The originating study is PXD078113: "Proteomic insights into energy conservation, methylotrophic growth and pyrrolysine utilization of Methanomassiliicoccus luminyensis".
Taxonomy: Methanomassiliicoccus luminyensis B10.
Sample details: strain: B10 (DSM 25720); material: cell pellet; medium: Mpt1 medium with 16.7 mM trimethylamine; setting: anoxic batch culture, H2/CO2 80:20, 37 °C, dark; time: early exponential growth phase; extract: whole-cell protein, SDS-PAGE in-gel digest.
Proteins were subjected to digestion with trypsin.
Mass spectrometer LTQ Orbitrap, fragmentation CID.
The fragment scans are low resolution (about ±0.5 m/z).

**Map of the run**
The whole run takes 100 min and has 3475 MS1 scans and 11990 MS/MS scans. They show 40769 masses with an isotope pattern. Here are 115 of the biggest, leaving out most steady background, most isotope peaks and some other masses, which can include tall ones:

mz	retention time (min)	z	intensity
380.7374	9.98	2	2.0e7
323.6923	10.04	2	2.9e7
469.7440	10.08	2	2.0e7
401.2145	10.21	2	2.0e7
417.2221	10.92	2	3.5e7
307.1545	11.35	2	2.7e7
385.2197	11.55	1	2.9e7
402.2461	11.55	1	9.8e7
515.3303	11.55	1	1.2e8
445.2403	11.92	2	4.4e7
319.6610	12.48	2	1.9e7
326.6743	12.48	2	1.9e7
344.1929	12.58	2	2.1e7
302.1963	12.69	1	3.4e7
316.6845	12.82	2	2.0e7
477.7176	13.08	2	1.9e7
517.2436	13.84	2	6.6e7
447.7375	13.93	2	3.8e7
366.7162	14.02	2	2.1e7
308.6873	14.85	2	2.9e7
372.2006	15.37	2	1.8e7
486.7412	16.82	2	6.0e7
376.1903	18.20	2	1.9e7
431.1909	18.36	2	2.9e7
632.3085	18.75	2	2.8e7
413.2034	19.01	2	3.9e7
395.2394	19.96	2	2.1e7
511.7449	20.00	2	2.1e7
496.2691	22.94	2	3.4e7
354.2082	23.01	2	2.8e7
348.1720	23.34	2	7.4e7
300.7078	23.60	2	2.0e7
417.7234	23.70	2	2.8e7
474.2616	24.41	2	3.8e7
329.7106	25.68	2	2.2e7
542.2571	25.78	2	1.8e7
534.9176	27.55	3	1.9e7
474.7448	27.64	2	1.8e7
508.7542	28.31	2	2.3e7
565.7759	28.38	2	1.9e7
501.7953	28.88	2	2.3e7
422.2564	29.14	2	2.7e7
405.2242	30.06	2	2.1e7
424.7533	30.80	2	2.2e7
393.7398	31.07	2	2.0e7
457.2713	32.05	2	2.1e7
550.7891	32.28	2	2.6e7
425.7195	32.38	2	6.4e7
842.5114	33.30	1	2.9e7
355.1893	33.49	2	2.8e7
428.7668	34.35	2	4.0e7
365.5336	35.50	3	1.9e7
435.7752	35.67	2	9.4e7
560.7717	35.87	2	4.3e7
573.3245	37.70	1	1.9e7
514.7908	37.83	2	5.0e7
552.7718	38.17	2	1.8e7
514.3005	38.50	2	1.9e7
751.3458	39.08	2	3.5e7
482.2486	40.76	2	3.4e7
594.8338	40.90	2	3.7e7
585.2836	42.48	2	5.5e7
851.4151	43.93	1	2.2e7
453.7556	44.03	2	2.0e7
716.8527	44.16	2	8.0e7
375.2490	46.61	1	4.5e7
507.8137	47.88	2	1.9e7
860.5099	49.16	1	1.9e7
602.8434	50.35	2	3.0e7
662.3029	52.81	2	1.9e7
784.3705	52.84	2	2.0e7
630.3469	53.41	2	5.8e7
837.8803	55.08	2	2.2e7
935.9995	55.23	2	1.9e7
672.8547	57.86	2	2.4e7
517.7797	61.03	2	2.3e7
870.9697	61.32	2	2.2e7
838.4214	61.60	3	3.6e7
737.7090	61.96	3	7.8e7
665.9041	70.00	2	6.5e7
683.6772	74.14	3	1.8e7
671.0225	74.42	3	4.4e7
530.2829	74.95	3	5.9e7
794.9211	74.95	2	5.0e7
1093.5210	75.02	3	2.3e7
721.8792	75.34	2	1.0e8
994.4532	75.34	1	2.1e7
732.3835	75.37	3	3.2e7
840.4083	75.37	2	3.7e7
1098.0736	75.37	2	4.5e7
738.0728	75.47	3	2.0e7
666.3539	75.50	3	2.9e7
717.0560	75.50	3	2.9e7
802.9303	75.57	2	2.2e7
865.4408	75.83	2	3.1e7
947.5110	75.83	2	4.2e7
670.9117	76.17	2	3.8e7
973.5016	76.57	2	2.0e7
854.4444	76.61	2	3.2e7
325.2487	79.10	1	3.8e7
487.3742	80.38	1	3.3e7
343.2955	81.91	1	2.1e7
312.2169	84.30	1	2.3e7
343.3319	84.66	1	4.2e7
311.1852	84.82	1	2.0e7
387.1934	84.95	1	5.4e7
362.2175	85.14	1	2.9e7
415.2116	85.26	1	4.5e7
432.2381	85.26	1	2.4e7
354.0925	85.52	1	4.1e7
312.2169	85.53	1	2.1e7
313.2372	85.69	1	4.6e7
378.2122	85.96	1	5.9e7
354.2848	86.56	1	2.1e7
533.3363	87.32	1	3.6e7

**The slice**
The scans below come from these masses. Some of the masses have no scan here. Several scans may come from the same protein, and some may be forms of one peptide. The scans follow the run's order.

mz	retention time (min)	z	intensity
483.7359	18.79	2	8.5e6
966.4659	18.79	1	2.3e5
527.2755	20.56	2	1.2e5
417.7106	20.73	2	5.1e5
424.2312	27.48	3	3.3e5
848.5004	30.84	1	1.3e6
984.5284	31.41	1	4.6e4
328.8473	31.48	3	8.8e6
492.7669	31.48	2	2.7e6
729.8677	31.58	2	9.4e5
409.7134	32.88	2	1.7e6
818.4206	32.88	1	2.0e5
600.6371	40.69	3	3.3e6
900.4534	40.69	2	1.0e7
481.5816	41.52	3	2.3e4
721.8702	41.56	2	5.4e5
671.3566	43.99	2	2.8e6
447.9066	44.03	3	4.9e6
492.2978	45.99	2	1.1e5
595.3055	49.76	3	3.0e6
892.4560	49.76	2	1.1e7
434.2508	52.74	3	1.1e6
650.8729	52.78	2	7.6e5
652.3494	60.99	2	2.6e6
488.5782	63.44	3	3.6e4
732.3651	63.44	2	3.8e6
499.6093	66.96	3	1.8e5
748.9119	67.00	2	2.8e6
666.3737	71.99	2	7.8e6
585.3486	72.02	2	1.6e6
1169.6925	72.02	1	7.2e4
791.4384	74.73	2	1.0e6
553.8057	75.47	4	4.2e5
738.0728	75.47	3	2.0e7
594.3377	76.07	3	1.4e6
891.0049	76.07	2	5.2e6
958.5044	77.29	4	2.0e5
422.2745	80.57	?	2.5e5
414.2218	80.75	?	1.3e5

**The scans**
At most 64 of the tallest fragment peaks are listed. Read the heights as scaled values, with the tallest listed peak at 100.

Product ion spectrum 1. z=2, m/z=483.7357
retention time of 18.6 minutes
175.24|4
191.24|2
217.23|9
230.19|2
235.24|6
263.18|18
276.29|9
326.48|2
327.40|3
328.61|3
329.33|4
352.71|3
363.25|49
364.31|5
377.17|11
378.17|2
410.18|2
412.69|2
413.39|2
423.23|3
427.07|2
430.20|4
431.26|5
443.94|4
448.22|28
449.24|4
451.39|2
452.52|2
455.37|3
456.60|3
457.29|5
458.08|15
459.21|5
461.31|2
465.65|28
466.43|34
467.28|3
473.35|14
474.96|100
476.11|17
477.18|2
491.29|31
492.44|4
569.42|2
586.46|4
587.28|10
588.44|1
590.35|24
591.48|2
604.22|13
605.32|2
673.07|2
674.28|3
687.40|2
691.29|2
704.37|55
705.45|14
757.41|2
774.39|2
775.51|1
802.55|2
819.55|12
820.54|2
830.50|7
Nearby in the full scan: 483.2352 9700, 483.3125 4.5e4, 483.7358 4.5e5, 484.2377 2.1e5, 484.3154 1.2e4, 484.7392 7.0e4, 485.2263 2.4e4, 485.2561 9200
Candidates: {"FDNVQSTR": 0.98}
Identified fragments:
| m/z | ion |
|---|---|
| 175.24 | y1 |
| 235.24 | a2 |
| 263.18 | b2 |
| 276.29 | y2 |
| 352.71 | y6²⁺ |
| 363.25 | y3 |
| 364.31 | y3 M+1 |
| 377.17 | b3 |
| 378.17 | b3 M+1 |
| 448.22 | a4 |
| 473.35 | y4-H2O |
| 474.96 | precursor-H2O²⁺ |
| 491.29 | y4 |
| 492.44 | y4 M+1 |
| 587.28 | b5-NH3 |
| 588.44 | b5-NH3 M+1 |
| 590.35 | y5 |
| 591.48 | y5 M+1 |
| 604.22 | b5 |
| 605.32 | b5 M+1 |
| 674.28 | b6-NH3 |
| 687.40 | y6-NH3 |
| 691.29 | b6 |
| 704.37 | y6 |
| 705.45 | y6 M+1 |
| 819.55 | y7 |
| 820.54 | y7 M+1 |

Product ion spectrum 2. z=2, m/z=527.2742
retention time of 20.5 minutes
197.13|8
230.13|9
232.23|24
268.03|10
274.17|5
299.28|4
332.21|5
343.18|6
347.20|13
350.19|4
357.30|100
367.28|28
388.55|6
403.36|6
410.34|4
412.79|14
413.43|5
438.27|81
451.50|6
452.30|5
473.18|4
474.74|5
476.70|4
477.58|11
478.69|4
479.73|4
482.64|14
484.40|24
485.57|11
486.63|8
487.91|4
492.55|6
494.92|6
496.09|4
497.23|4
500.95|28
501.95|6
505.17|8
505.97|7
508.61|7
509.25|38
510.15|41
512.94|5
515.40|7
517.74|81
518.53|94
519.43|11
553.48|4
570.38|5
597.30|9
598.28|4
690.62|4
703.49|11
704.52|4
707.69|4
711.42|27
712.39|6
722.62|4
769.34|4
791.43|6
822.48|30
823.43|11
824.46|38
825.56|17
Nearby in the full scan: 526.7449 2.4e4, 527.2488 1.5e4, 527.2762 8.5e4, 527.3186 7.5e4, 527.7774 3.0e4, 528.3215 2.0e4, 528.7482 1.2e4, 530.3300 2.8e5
Candidates: {"TQLNLHDGR": 0.99}
Identified fragments:
| m/z | ion |
|---|---|
| 230.13 | b2 |
| 232.23 | y2 |
| 343.18 | b3 |
| 347.20 | y3 |
| 412.79 | y7²⁺ |
| 484.40 | y4 |
| 485.57 | y4 M+1 |
| 518.53 | precursor-H2O²⁺ |
| 570.38 | b5 |
| 597.30 | y5 |
| 598.28 | y5 M+1 |
| 711.42 | y6 |
| 712.39 | y6 M+1 |
| 822.48 | b7 |
| 823.43 | b7 M+1 |
| 824.46 | y7 |
| 825.56 | y7 M+1 |

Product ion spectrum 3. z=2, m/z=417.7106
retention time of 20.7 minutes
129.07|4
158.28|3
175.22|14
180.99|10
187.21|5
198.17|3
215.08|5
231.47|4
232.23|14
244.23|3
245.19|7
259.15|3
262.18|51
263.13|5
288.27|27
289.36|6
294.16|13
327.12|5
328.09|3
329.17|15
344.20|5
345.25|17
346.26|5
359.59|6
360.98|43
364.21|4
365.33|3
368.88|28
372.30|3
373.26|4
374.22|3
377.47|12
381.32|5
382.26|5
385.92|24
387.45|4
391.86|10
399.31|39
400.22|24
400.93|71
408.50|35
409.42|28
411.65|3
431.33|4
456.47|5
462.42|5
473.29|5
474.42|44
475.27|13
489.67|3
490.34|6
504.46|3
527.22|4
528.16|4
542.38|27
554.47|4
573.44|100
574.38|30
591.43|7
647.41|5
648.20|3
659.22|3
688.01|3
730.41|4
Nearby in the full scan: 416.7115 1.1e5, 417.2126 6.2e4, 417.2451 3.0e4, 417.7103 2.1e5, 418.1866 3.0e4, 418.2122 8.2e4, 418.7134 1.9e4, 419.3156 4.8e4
Candidates: {"NM(+15.99)VELGR": 0.99}
Identified fragments:
| m/z | ion |
|---|---|
| 158.28 | y1-NH3 |
| 175.22 | y1 |
| 232.23 | y2 |
| 244.23 | b2-H2O |
| 245.19 | b2-NH3 |
| 262.18 | b2 |
| 344.20 | b3-NH3 |
| 345.25 | y3 |
| 360.98 | y6²⁺ |
| 408.50 | precursor-H2O²⁺ |
| 473.29 | b4-NH3 |
| 474.42 | y4 |
| 475.27 | y4 M+1 |
| 490.34 | b4 |
| 573.44 | y5 |
| 574.38 | y5 M+1 |

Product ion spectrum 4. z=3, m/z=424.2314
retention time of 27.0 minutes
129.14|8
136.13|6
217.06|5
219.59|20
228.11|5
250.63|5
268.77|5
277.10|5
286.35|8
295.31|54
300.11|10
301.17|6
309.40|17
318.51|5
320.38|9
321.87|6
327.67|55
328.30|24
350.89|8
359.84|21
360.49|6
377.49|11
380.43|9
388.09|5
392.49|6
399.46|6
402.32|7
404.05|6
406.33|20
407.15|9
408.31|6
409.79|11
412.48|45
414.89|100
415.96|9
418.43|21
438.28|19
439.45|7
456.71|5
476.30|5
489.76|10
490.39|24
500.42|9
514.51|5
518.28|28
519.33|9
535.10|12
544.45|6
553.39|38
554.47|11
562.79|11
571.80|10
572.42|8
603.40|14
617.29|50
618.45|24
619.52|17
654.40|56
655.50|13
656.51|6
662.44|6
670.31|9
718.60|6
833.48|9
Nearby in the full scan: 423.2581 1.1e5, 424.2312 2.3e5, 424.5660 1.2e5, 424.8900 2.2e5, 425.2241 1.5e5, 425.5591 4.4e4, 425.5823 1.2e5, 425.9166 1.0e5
Candidates: {"YRPTVTDYKK": 0.95}
Identified fragments:
| m/z | ion |
|---|---|
| 129.14 | y1-H2O |
| 309.40 | b5²⁺ |
| 327.67 | y5²⁺ |
| 350.89 | b6-H2O²⁺ |
| 359.84 | b6²⁺ |
| 377.49 | y6²⁺ |
| 418.43 | precursor-H2O³⁺ |
| 438.28 | y3 |
| 439.45 | y3 M+1 |
| 476.30 | y8²⁺ |
| 489.76 | b8-H2O²⁺ |
| 518.28 | b4 |
| 519.33 | b4 M+1 |
| 553.39 | y4 |
| 562.79 | b9²⁺ |
| 617.29 | b5 |
| 618.45 | b5 M+1 |
| 654.40 | y5 |
| 655.50 | y5 M+1 |
| 833.48 | b7 |

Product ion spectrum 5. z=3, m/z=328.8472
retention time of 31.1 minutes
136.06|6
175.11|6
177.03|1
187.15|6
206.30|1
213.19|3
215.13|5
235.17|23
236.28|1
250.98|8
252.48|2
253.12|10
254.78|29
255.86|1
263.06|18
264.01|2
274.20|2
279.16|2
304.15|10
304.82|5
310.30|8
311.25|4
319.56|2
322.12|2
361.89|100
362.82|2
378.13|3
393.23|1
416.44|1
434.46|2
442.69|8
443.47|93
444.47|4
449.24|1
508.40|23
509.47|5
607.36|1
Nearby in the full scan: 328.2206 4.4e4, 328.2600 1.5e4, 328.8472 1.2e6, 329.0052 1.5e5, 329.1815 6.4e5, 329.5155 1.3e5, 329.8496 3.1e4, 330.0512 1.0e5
Candidates: {"VYDVPHVR": 0.99}
Identified fragments:
| m/z | ion |
|---|---|
| 136.06 | Y immonium |
| 175.11 | y1 |
| 235.17 | a2 |
| 254.78 | y4²⁺ |
| 263.06 | b2 |
| 304.15 | y5²⁺ |
| 361.89 | y6²⁺ |
| 378.13 | b3 |
| 443.47 | y7²⁺ |
| 508.40 | y4 |
| 509.47 | y4 M+1 |

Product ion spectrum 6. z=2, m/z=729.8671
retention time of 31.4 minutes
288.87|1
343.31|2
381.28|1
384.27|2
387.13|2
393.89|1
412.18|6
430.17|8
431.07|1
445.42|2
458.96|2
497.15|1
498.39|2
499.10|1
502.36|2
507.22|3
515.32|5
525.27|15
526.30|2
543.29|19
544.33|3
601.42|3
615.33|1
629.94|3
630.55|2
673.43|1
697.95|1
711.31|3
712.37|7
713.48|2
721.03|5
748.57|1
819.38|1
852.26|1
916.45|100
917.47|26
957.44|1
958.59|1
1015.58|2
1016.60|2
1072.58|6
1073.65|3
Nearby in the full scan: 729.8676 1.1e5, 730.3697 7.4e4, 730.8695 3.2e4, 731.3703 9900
Candidates: {"ISGEGVPAM(+15.99)VGSGPGK": 0.99}
Identified fragments:
| m/z | ion |
|---|---|
| 458.96 | y10²⁺ |
| 502.36 | y6 |
| 515.32 | a6 |
| 525.27 | b6-H2O |
| 543.29 | b6 |
| 544.33 | b6 M+1 |
| 601.42 | y7 |
| 629.94 | y14²⁺ |
| 711.31 | b8 |
| 721.03 | precursor-H2O²⁺ |
| 916.45 | y10 |
| 917.47 | y10 M+1 |
| 1072.58 | y12 |

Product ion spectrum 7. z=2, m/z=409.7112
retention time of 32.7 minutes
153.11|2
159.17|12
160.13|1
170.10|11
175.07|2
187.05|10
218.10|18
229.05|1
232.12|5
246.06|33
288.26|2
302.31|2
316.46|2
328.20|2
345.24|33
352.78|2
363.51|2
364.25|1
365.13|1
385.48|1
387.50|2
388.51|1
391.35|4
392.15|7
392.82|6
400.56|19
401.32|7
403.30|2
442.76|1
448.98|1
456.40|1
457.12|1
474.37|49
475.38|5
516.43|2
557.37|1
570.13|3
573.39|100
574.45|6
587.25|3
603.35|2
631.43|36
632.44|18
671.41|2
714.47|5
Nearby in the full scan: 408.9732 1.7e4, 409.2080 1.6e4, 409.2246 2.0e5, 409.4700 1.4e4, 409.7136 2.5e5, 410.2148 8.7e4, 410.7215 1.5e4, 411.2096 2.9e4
Compared with scan 3, the neutral mass is about 16.00 Da lighter. Recurring here: scan 3's y1, y2, y4 and y5. Shifted by that mass, divided by the ion's charge: that scan's b2 to 246.06, y6²⁺ to 352.78.
Candidates: {"NMVELGR": 0.90}
Identified fragments:
| m/z | ion |
|---|---|
| 175.07 | y1 |
| 218.10 | a2 |
| 232.12 | y2 |
| 246.06 | b2 |
| 345.24 | y3 or b3 |
| 352.78 | y6²⁺ |
| 400.56 | precursor-H2O²⁺ |
| 474.37 | y4 |
| 475.38 | y4 M+1 |
| 570.13 | b5-NH3 |
| 573.39 | y5 |
| 574.45 | y5 M+1 |
| 587.25 | b5 |

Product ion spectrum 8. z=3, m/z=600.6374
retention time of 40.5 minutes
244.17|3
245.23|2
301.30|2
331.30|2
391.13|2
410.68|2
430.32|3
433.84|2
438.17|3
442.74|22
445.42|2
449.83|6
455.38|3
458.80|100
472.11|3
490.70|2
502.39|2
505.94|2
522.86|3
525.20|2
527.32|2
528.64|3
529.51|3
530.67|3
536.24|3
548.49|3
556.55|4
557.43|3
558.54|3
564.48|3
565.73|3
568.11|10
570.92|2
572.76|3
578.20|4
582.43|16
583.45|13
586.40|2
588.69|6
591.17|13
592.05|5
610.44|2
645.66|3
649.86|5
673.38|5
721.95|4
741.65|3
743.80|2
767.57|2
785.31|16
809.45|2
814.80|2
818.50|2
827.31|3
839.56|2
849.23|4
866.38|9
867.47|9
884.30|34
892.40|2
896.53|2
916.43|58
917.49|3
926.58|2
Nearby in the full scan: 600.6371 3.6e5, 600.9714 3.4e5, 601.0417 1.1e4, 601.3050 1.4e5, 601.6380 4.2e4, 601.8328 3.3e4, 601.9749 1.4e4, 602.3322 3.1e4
Relative to scan 6, this peptide measures about 341.17 Da heavier. The peaks in common include that scan's y10 and y10²⁺. Moved by the same mass: that scan's b6 to 884.30 (b9 here).
Candidates: {"QVNISGEGVPAM(+15.99)VGSGPGK": 0.90}
Identified fragments:
| m/z | ion |
|---|---|
| 438.17 | b4-NH3 |
| 442.74 | b9²⁺ |
| 455.38 | b4 |
| 458.80 | y10²⁺ |
| 582.43 | b6-NH3 |
| 591.17 | b12-H2O²⁺ |
| 673.38 | y15²⁺ |
| 785.31 | b8 |
| 866.38 | b9-H2O |
| 884.30 | b9 |
| 916.43 | y10 |
| 917.49 | y10 M+1 |

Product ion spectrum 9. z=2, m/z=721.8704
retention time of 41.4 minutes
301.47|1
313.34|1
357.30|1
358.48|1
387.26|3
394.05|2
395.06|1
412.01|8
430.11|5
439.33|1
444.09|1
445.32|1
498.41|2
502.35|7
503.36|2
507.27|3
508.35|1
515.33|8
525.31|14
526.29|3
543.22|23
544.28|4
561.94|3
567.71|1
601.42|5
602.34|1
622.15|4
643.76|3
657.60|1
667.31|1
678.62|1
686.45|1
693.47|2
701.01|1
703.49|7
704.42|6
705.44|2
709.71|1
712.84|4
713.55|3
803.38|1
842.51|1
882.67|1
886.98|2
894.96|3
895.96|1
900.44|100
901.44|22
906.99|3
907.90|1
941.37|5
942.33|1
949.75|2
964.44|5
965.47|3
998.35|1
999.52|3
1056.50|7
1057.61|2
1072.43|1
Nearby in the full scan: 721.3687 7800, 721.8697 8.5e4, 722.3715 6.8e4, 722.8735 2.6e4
Relative to scan 6, this peptide measures about 15.99 Da lighter. Shared peaks include that scan's b6, y6 and y7. Moved by the same mass: scan 6's y10 to 900.44, y12 to 1056.50.
Candidates: {"ISGEGVPAMVGSGPGK": 0.99}
Identified fragments:
| m/z | ion |
|---|---|
| 387.26 | b4 |
| 502.35 | y6 |
| 503.36 | y6 M+1 |
| 515.33 | a6 |
| 525.31 | b6-H2O |
| 526.29 | b6-H2O M+1 |
| 543.22 | b6 |
| 544.28 | b6 M+1 |
| 601.42 | y7 |
| 602.34 | y7 M+1 |
| 693.47 | b8-H2O |
| 712.84 | precursor-H2O²⁺ |
| 900.44 | y10 |
| 901.44 | y10 M+1 |
| 941.37 | b10 |
| 942.33 | b10 M+1 |
| 999.52 | y11 |
| 1056.50 | y12 |
| 1057.61 | y12 M+1 |

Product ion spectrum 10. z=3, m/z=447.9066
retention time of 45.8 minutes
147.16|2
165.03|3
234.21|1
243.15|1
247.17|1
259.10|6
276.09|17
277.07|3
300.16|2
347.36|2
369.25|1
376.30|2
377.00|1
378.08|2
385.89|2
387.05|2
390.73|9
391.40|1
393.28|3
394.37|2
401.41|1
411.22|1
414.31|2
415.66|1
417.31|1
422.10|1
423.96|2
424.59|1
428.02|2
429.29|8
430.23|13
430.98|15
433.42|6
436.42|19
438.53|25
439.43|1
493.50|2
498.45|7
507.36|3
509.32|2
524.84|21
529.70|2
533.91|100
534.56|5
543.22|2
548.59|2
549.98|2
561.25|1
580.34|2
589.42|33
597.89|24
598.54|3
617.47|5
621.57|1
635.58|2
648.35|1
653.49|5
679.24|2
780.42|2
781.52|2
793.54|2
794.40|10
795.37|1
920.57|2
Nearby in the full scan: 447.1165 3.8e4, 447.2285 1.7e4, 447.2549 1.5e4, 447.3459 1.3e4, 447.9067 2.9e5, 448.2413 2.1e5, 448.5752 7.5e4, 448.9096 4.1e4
Candidates: {"FQATIKEFTEK": 0.90}
Identified fragments:
| m/z | ion |
|---|---|
| 147.16 | y1 |
| 276.09 | y2 or b2 |
| 430.23 | b4-H2O |
| 430.98 | b4-NH3 |
| 498.45 | y8²⁺ |
| 507.36 | y4-NH3 |
| 524.84 | b9-H2O²⁺ or y9-H2O²⁺ |
| 533.91 | y9²⁺ or b9²⁺ |
| 543.22 | b5-H2O |
| 597.89 | y10²⁺ |

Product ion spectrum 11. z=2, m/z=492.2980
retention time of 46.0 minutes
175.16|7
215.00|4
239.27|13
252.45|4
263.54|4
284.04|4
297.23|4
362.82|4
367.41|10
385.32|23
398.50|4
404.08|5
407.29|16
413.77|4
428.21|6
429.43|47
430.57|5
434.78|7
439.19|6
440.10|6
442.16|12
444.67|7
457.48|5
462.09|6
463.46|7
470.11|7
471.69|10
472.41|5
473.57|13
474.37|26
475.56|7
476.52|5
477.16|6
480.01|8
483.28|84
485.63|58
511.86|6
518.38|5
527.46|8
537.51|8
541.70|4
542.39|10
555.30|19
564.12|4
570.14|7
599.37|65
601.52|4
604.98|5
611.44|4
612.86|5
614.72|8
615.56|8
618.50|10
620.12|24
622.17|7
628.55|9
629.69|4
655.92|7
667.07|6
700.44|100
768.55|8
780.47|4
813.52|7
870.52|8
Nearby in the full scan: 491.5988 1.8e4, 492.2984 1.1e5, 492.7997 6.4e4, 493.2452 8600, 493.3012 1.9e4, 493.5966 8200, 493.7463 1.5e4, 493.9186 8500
Candidates: {"IGITGLPGAGK": 0.99}
Identified fragments:
| m/z | ion |
|---|---|
| 367.41 | b4-H2O |
| 385.32 | b4 |
| 407.29 | y9²⁺ |
| 429.43 | y5 |
| 430.57 | y5 M+1 |
| 442.16 | b5 |
| 483.28 | precursor-H2O²⁺ |
| 542.39 | y6 |
| 555.30 | b6 |
| 599.37 | y7 |
| 700.44 | y8 |
| 780.47 | b9 |
| 813.52 | y9 |
| 870.52 | y10 |

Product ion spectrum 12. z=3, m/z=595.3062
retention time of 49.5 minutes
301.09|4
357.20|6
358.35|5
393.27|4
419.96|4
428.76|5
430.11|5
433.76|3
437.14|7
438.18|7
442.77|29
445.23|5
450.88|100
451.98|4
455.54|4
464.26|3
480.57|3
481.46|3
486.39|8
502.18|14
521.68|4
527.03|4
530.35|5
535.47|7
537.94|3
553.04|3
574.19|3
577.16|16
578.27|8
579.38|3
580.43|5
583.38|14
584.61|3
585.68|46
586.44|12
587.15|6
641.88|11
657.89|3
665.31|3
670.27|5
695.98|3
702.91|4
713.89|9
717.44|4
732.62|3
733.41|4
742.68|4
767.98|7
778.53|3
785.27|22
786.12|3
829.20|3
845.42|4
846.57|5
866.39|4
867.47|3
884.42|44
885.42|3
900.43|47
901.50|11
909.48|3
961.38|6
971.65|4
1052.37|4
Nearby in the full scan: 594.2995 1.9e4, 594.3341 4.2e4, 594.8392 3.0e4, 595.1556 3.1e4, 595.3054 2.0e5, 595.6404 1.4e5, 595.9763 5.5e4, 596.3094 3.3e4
Compared with scan 8, this peptide measures about 15.99 Da lighter. Shared peaks include scan 8's b8, b9 and b9²⁺. Moved by the same mass, divided by the ion's charge: scan 8's y10 to 900.43, y10²⁺ to 450.88, y15²⁺ to 665.31.
Candidates: {"QVNISGEGVPAMVGSGPGK": 0.99}
Identified fragments:
| m/z | ion |
|---|---|
| 442.77 | b9²⁺ |
| 445.23 | y5 |
| 450.88 | y10²⁺ |
| 502.18 | y6 |
| 583.38 | b12-H2O²⁺ or y7-H2O |
| 641.88 | b13²⁺ |
| 665.31 | y15²⁺ |
| 670.27 | b14²⁺ |
| 713.89 | b15²⁺ |
| 785.27 | b8 |
| 786.12 | b8 M+1 |
| 866.39 | b9-H2O |
| 884.42 | b9 |
| 885.42 | b9 M+1 |
| 900.43 | y10 |
| 901.50 | y10 M+1 |

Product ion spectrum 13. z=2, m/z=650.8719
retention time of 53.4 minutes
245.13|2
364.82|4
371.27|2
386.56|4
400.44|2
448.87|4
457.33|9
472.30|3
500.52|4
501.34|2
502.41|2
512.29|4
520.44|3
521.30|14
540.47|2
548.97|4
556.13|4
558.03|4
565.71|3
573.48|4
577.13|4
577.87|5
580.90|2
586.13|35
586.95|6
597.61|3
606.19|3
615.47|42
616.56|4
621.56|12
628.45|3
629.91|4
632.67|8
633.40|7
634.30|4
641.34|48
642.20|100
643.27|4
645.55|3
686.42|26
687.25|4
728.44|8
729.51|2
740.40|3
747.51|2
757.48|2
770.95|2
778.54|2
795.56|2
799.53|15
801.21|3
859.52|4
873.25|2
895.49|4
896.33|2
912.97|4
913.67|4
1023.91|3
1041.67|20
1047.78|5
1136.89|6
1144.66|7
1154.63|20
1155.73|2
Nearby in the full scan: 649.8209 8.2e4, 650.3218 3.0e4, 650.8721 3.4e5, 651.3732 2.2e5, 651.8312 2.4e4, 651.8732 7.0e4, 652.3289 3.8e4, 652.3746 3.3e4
Candidates: {"RPFVDIANQLK": 0.99}
Identified fragments:
| m/z | ion |
|---|---|
| 371.27 | y3-NH3 |
| 457.33 | b8²⁺ |
| 472.30 | a4 |
| 500.52 | b4 |
| 502.41 | y4 |
| 521.30 | b9²⁺ |
| 573.48 | y5 |
| 615.47 | b5 |
| 616.56 | b5 M+1 |
| 642.20 | precursor-H2O²⁺ |
| 686.42 | y6 |
| 687.25 | y6 M+1 |
| 728.44 | b6 |
| 729.51 | b6 M+1 |
| 799.53 | b7 |
| 895.49 | b8-H2O |
| 896.33 | b8-H2O M+1 |
| 913.67 | b8 |
| 1041.67 | b9 |
| 1047.78 | y9 |
| 1144.66 | y10 |
| 1154.63 | b10 |
| 1155.73 | b10 M+1 |

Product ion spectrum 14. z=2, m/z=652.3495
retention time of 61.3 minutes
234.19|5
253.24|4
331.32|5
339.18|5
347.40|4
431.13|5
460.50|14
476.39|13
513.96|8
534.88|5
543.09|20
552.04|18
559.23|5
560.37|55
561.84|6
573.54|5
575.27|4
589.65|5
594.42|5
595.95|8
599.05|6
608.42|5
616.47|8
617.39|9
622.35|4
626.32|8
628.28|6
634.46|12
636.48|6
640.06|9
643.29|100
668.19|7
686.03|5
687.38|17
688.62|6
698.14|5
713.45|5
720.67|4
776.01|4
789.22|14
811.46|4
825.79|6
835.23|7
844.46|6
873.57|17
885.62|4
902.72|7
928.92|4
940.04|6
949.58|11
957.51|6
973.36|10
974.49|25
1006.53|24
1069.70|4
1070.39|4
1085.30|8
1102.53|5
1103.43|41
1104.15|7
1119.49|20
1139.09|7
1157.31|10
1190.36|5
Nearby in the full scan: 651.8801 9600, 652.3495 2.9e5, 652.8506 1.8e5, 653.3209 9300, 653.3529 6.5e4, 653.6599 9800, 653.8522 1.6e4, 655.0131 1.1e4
Candidates: not identified

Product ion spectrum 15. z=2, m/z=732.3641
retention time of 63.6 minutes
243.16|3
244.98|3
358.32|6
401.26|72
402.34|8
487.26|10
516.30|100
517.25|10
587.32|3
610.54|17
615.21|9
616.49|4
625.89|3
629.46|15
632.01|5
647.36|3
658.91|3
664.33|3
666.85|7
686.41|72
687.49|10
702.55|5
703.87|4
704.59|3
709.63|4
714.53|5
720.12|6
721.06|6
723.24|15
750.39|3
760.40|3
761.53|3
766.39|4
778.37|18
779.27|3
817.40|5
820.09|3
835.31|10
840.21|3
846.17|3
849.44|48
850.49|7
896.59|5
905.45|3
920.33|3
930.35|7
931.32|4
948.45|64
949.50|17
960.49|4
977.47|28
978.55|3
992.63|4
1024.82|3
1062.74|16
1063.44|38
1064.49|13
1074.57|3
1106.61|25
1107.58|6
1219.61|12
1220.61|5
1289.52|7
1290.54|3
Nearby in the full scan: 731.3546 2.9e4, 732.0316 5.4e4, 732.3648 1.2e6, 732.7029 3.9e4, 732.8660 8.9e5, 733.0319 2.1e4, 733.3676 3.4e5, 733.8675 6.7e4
Candidates: {"MLLEQYGLDPER": 0.99}
Identified fragments:
| m/z | ion |
|---|---|
| 358.32 | b3 |
| 401.26 | y3 |
| 402.34 | y3 M+1 |
| 487.26 | b4 |
| 516.30 | y4 |
| 517.25 | y4 M+1 |
| 587.32 | a5 |
| 610.54 | y10²⁺ |
| 615.21 | b5 |
| 629.46 | y5 |
| 666.85 | y11²⁺ |
| 686.41 | y6 |
| 687.49 | y6 M+1 |
| 723.24 | precursor-H2O²⁺ |
| 750.39 | a6 |
| 760.40 | b6-H2O |
| 778.37 | b6 |
| 779.27 | b6 M+1 |
| 817.40 | b7-H2O |
| 835.31 | b7 |
| 849.44 | y7 |
| 850.49 | y7 M+1 |
| 948.45 | b8 |
| 949.50 | b8 M+1 |
| 960.49 | y8-NH3 |
| 977.47 | y8 |
| 978.55 | y8 M+1 |
| 1063.44 | b9 |
| 1064.49 | b9 M+1 |
| 1106.61 | y9 |
| 1107.58 | y9 M+1 |
| 1219.61 | y10 |
| 1220.61 | y10 M+1 |
| 1289.52 | b11 |
| 1290.54 | b11 M+1 |

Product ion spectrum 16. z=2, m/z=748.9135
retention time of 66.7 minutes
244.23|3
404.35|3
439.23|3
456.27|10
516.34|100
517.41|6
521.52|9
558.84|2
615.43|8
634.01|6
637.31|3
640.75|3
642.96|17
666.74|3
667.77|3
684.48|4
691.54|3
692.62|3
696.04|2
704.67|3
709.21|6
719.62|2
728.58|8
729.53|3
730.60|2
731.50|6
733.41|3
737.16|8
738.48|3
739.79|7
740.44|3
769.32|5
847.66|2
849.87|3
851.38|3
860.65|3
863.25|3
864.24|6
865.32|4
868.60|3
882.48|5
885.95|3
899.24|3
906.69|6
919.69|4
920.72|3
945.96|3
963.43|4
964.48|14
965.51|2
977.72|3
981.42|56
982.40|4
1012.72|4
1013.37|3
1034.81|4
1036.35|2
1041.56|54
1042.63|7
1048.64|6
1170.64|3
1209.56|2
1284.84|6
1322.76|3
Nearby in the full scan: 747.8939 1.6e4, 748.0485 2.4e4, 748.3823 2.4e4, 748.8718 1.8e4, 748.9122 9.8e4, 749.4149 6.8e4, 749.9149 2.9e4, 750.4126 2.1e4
Candidates: {"VINEPSELVPMLR": 0.99}
Identified fragments:
| m/z | ion |
|---|---|
| 439.23 | b4-NH3 |
| 456.27 | b4 |
| 516.34 | y4 |
| 517.41 | y4 M+1 |
| 521.52 | y9²⁺ |
| 615.43 | y5 |
| 642.96 | y11²⁺ |
| 728.58 | y6 |
| 729.53 | y6 M+1 |
| 769.32 | b7 |
| 882.48 | b8 |
| 964.48 | b9-NH3 |
| 965.51 | b9-NH3 M+1 |
| 981.42 | b9 |
| 982.40 | b9 M+1 |
| 1041.56 | y9 |
| 1042.63 | y9 M+1 |
| 1170.64 | y10 |
| 1209.56 | b11 |
| 1322.76 | b12 |

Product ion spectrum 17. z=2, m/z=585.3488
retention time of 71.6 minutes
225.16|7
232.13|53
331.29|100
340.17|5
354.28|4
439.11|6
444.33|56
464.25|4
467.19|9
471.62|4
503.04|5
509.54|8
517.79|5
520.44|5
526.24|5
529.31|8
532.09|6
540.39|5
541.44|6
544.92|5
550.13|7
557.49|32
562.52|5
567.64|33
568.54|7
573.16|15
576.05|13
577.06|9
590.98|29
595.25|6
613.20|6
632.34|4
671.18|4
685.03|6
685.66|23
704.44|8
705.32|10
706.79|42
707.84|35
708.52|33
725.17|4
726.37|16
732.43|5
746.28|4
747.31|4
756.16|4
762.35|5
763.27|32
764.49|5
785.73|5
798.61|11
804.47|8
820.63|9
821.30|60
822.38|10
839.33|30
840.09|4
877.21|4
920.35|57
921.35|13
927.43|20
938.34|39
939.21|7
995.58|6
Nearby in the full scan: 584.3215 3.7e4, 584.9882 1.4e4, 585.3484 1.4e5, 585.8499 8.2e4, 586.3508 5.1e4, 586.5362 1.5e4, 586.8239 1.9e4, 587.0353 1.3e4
Candidates: {"EIELQLLVGR": 0.99}
Identified fragments:
| m/z | ion |
|---|---|
| 225.16 | b2-H2O |
| 232.13 | y2 |
| 331.29 | y3 |
| 354.28 | b3-H2O |
| 444.33 | y4 |
| 464.25 | y8²⁺ |
| 467.19 | b4-H2O |
| 540.39 | y5-NH3 |
| 557.49 | y5 |
| 595.25 | b5-H2O |
| 613.20 | b5 |
| 685.66 | y6 |
| 726.37 | b6 |
| 798.61 | y7 |
| 839.33 | b7 |
| 927.43 | y8 |
| 938.34 | b8 |
| 939.21 | b8 M+1 |
| 995.58 | b9 |

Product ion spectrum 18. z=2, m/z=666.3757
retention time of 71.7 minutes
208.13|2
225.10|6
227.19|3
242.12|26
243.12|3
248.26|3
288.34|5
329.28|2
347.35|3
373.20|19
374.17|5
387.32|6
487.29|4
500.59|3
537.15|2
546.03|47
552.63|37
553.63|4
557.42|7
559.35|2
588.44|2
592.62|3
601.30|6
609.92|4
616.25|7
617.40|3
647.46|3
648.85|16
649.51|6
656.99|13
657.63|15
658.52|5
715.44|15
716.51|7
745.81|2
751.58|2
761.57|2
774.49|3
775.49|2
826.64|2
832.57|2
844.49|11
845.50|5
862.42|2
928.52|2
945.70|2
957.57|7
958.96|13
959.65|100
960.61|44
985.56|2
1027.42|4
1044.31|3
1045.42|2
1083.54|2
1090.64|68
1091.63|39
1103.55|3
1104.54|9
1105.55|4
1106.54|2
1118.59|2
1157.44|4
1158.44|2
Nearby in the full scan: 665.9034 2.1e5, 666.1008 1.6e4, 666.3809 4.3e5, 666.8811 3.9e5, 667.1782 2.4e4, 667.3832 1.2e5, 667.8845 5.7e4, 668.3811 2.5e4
Candidates: {"LQMPTNFLVIR": 0.90}
Identified fragments:
| m/z | ion |
|---|---|
| 225.10 | b2-NH3 |
| 242.12 | b2 |
| 288.34 | y2 |
| 373.20 | b3 |
| 374.17 | b3 M+1 |
| 387.32 | y3 |
| 546.03 | y9²⁺ |
| 609.92 | y10²⁺ |
| 647.46 | y5 |
| 657.63 | precursor-H2O²⁺ |
| 761.57 | y6 |
| 832.57 | b7 |
| 844.49 | y7-H2O |
| 928.52 | b8-NH3 |
| 959.65 | y8 |
| 960.61 | y8 M+1 |
| 1090.64 | y9 |
| 1091.63 | y9 M+1 |

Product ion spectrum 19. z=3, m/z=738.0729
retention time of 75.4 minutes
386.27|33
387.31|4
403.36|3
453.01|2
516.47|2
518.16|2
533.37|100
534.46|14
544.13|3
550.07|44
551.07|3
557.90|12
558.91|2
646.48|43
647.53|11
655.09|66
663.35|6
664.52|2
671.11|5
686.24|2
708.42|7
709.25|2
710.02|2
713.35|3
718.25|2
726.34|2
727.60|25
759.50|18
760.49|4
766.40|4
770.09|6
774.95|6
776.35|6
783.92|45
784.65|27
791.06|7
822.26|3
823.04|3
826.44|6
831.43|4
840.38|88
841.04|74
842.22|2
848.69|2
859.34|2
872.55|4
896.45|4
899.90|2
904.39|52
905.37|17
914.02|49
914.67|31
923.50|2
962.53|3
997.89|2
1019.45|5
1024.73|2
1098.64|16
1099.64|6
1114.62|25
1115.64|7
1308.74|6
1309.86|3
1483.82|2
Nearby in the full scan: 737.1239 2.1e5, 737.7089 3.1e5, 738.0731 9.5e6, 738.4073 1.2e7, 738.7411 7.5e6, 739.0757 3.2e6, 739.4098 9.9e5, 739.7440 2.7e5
Candidates: {"STDKFEPVPLPEILIFPNR": 0.99}
Identified fragments:
| m/z | ion |
|---|---|
| 386.27 | y3 |
| 387.31 | y3 M+1 |
| 403.36 | b7²⁺ |
| 453.01 | b8²⁺ |
| 533.37 | y4 |
| 534.46 | y4 M+1 |
| 550.07 | y9²⁺ |
| 557.90 | b10²⁺ |
| 646.48 | y5 |
| 647.53 | y5 M+1 |
| 655.09 | y11²⁺ |
| 671.11 | b12²⁺ |
| 708.42 | b6 |
| 709.25 | b6 M+1 |
| 727.60 | b13²⁺ |
| 759.50 | y6 |
| 760.49 | y6 M+1 |
| 774.95 | b14-H2O²⁺ |
| 783.92 | b14²⁺ |
| 840.38 | b15²⁺ |
| 872.55 | y7 |
| 904.39 | b8 |
| 905.37 | b8 M+1 |
| 914.02 | b16²⁺ |
| 962.53 | b17²⁺ |
| 1098.64 | y9 |
| 1099.64 | y9 M+1 |
| 1114.62 | b10 |
| 1115.64 | b10 M+1 |
| 1308.74 | y11 |
| 1309.86 | y11 M+1 |

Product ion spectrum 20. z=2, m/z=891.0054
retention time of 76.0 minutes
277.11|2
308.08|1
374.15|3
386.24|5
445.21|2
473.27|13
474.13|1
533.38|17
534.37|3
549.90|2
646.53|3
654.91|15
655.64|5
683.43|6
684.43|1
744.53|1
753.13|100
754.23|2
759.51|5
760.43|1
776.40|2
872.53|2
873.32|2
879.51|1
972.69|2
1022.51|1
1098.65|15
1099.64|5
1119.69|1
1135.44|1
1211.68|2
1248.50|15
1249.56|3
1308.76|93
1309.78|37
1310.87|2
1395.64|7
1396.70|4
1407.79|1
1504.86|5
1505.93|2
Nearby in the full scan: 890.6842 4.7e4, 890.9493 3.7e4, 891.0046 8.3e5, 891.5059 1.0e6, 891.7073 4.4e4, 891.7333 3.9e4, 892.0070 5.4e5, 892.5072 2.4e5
Against scan 19, this peptide measures about 431.20 Da lighter. Shared peaks include scan 19's y3, y4, y6, y7, y9, y11 and y11²⁺. Shifted by that mass: that scan's b6 to 277.11 (b2 here), b8 to 473.27 (b4 here), b10 to 683.43 (b6 here).
Candidates: {"FEPVPLPEILIFPNR": 0.99}
Identified fragments:
| m/z | ion |
|---|---|
| 277.11 | b2 |
| 374.15 | b3 |
| 386.24 | y3 |
| 473.27 | b4 |
| 474.13 | b4 M+1 |
| 533.38 | y4 |
| 534.37 | y4 M+1 |
| 654.91 | y11²⁺ |
| 683.43 | b6 |
| 684.43 | b6 M+1 |
| 753.13 | y13²⁺ |
| 759.51 | y6 |
| 760.43 | y6 M+1 |
| 872.53 | y7 |
| 1098.65 | y9 |
| 1099.64 | y9 M+1 |
| 1308.76 | y11 |
| 1309.78 | y11 M+1 |
| 1504.86 | y13 |
| 1505.93 | y13 M+1 |

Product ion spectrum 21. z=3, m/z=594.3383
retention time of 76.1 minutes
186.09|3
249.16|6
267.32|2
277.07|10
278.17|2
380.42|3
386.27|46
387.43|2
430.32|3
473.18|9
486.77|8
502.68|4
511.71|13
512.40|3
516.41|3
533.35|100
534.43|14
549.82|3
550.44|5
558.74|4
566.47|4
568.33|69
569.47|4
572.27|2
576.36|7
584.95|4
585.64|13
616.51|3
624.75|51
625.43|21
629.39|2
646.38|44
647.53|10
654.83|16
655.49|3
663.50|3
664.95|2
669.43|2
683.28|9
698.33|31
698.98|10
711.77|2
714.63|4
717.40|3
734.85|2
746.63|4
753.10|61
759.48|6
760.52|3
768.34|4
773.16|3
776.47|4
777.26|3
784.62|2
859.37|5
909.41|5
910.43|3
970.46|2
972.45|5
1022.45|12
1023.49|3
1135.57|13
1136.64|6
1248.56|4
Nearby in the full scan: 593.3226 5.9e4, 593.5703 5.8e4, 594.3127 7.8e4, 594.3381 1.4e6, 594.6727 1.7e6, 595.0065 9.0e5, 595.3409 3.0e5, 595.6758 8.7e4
The same neutral mass as scan 20, at another charge and at about the same time. Shared peaks include that scan's b2, b4, b6, y3, y4, y6, y11²⁺ and y13²⁺.
Candidates: {"FEPVPLPEILIFPNR": 0.99}
Identified fragments:
| m/z | ion |
|---|---|
| 249.16 | a2 |
| 277.07 | b2 |
| 386.27 | y3 |
| 387.43 | y3 M+1 |
| 473.18 | b4 |
| 511.71 | b9²⁺ |
| 533.35 | y4 |
| 534.43 | y4 M+1 |
| 549.82 | y9²⁺ |
| 568.33 | b10²⁺ |
| 624.75 | b11²⁺ |
| 629.39 | y5-NH3 |
| 646.38 | y5 |
| 647.53 | y5 M+1 |
| 654.83 | y11²⁺ |
| 683.28 | b6 |
| 698.33 | b12²⁺ |
| 753.10 | y13²⁺ |
| 759.48 | y6 |
| 760.52 | y6 M+1 |
| 909.41 | b8 |
| 910.43 | b8 M+1 |
| 1022.45 | b9 |
| 1023.49 | b9 M+1 |
| 1135.57 | b10 |
| 1136.64 | b10 M+1 |
| 1248.56 | b11 |

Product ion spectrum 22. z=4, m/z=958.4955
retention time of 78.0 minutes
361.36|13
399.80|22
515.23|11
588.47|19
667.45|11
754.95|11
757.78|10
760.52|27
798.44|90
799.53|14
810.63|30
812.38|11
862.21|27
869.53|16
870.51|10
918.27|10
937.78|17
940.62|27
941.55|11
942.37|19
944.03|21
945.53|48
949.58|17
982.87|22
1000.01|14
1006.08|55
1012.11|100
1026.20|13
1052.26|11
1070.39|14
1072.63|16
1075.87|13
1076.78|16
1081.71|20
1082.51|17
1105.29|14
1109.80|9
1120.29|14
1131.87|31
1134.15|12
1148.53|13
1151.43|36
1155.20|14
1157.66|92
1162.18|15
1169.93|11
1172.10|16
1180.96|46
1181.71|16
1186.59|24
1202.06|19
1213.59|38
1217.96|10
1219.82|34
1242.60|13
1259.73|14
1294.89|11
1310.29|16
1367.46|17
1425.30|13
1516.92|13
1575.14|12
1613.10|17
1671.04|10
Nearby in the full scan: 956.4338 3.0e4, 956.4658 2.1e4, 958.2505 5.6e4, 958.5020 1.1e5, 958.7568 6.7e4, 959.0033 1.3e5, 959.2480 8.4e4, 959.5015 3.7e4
Candidates: {"GVLIHHYVADEDGITTDVNLVVGTTNNNAPINLSVR": 0.90}
Identified fragments:
| m/z | ion |
|---|---|
| 361.36 | y3 |
| 399.80 | y7²⁺ |
| 588.47 | y5 |
| 754.95 | b21³⁺ |
| 760.52 | b14²⁺ |
| 798.44 | y7 |
| 799.53 | y7 M+1 |
| 869.53 | y8 |
| 870.51 | y8 M+1 |
| 1012.11 | b29³⁺ |
| 1131.87 | b21²⁺ |
| 1157.66 | b33³⁺ |
| 1172.10 | b22-H2O²⁺ |
| 1180.96 | b22²⁺ |
| 1213.59 | y23²⁺ |
| 1219.82 | b35³⁺ |

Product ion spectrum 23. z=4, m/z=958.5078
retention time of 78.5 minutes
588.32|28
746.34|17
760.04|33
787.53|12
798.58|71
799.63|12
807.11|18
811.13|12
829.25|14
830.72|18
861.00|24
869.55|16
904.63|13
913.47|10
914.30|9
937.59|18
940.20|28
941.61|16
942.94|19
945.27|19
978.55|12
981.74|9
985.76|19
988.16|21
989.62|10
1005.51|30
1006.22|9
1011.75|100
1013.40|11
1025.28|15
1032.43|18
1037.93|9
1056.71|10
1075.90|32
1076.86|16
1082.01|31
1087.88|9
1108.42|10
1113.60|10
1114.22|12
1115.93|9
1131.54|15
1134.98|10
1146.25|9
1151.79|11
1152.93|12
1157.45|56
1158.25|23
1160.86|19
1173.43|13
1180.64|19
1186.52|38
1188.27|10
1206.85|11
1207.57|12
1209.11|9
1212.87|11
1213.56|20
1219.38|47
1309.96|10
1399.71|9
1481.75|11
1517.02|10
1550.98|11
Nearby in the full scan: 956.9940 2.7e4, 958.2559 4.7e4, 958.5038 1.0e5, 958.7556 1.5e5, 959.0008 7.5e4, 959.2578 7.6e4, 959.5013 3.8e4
The same precursor as scan 22. Recurring here: that scan's b21²⁺, y5, y7 and y8.
Candidates: {"GVLIHHYVADEDGITTDVNLVVGTTNNNAPINLSVR": 0.90}
Identified fragments:
| m/z | ion |
|---|---|
| 588.32 | y5 |
| 798.58 | y7 |
| 799.63 | y7 M+1 |
| 811.13 | b15²⁺ |
| 869.55 | y8 |
| 1082.01 | b20²⁺ or b31³⁺ |
| 1131.54 | b21²⁺ |
| 1188.27 | y33³⁺ |
| 1481.75 | b28²⁺ |

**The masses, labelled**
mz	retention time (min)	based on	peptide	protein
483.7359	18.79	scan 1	FDNVQSTR	Transcription regulator (R9T441)
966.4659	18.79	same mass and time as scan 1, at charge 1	FDNVQSTR	Transcription regulator (R9T441)
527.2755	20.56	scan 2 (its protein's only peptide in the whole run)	TQLNLHDGR	rps4e (rests on one peptide)
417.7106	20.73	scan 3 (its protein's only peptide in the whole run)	NM(+15.99)VELGR	rpl24e (rests on one peptide)
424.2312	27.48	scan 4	YRPTVTDYKK	mcrD
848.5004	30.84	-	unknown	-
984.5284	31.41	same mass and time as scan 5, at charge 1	VYDVPHVR	mcrD
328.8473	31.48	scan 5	VYDVPHVR	mcrD
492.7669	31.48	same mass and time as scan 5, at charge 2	VYDVPHVR	mcrD
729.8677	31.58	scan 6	ISGEGVPAM(+15.99)VGSGPGK	mcrD
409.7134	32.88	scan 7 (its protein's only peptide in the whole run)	NMVELGR	rpl24e (rests on one peptide)
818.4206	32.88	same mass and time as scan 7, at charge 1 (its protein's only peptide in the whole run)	NMVELGR	rpl24e (rests on one peptide)
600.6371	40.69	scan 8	QVNISGEGVPAM(+15.99)VGSGPGK	mcrD
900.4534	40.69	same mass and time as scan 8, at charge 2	QVNISGEGVPAM(+15.99)VGSGPGK	mcrD
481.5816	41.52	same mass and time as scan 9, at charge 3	ISGEGVPAMVGSGPGK	mcrD
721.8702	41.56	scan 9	ISGEGVPAMVGSGPGK	mcrD
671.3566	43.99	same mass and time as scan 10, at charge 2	FQATIKEFTEK	Methyl-viologen-reducing hydrogenase delta subunit (U5Q570)
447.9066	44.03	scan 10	FQATIKEFTEK	Methyl-viologen-reducing hydrogenase delta subunit (U5Q570)
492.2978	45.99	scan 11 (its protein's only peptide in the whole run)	IGITGLPGAGK	Nucleoside-triphosphatase MMINT_12250 (R9T773) (rests on one peptide)
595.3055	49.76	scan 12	QVNISGEGVPAMVGSGPGK	mcrD
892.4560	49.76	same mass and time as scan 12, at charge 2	QVNISGEGVPAMVGSGPGK	mcrD
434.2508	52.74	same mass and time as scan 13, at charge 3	RPFVDIANQLK	Transcription regulator (R9T441)
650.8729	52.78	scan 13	RPFVDIANQLK	Transcription regulator (R9T441)
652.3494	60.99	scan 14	unknown	-
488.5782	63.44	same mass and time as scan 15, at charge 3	MLLEQYGLDPER	Methyl-viologen-reducing hydrogenase delta subunit (U5Q570)
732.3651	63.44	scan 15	MLLEQYGLDPER	Methyl-viologen-reducing hydrogenase delta subunit (U5Q570)
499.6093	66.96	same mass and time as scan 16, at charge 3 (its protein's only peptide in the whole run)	VINEPSELVPMLR	ArsR family transcriptional regulator (A0A8J8PEA9) (rests on one peptide)
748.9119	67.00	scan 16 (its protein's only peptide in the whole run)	VINEPSELVPMLR	ArsR family transcriptional regulator (A0A8J8PEA9) (rests on one peptide)
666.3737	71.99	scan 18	LQMPTNFLVIR	Methyl-viologen-reducing hydrogenase delta subunit (U5Q570)
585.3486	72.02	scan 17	EIELQLLVGR	mcrD
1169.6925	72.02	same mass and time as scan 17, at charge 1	EIELQLLVGR	mcrD
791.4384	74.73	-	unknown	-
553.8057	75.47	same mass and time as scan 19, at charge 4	STDKFEPVPLPEILIFPNR	mcrD
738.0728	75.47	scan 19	STDKFEPVPLPEILIFPNR	mcrD
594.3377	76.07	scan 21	FEPVPLPEILIFPNR	mcrD
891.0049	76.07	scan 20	FEPVPLPEILIFPNR	mcrD
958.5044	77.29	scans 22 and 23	GVLIHHYVADEDGITTDVNLVVGTTNNNAPINLSVR	Methyl-viologen-reducing hydrogenase subunit A (R9T889)
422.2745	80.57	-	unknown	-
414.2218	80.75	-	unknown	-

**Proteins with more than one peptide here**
- Scans 1 and 13: 2 peptides of Transcription regulator (MMINT_02400, R9T441, Methanomassiliicoccus intestinalis). These scans cover residues 30-40 and 132-139 of its 151 residues.
- Scans 4, 5, 6, 8, 9, 12, 17, 19, 20 and 21: 7 peptides of McrD (methyl-coenzyme M reductase operon protein D) (mcrD, A0AAT8XUI9, Methanomassiliicoccus luminyensis). These scans cover residues 2-20, 34-60, 78-87 and 127-136 of its 139 residues.
- Scans 10, 15 and 18: 3 peptides of Methyl-viologen-reducing hydrogenase delta subunit (MMINT_04820, U5Q570, Methanomassiliicoccus intestinalis). These scans cover residues 34-44, 95-106 and 120-130 of its 153 residues.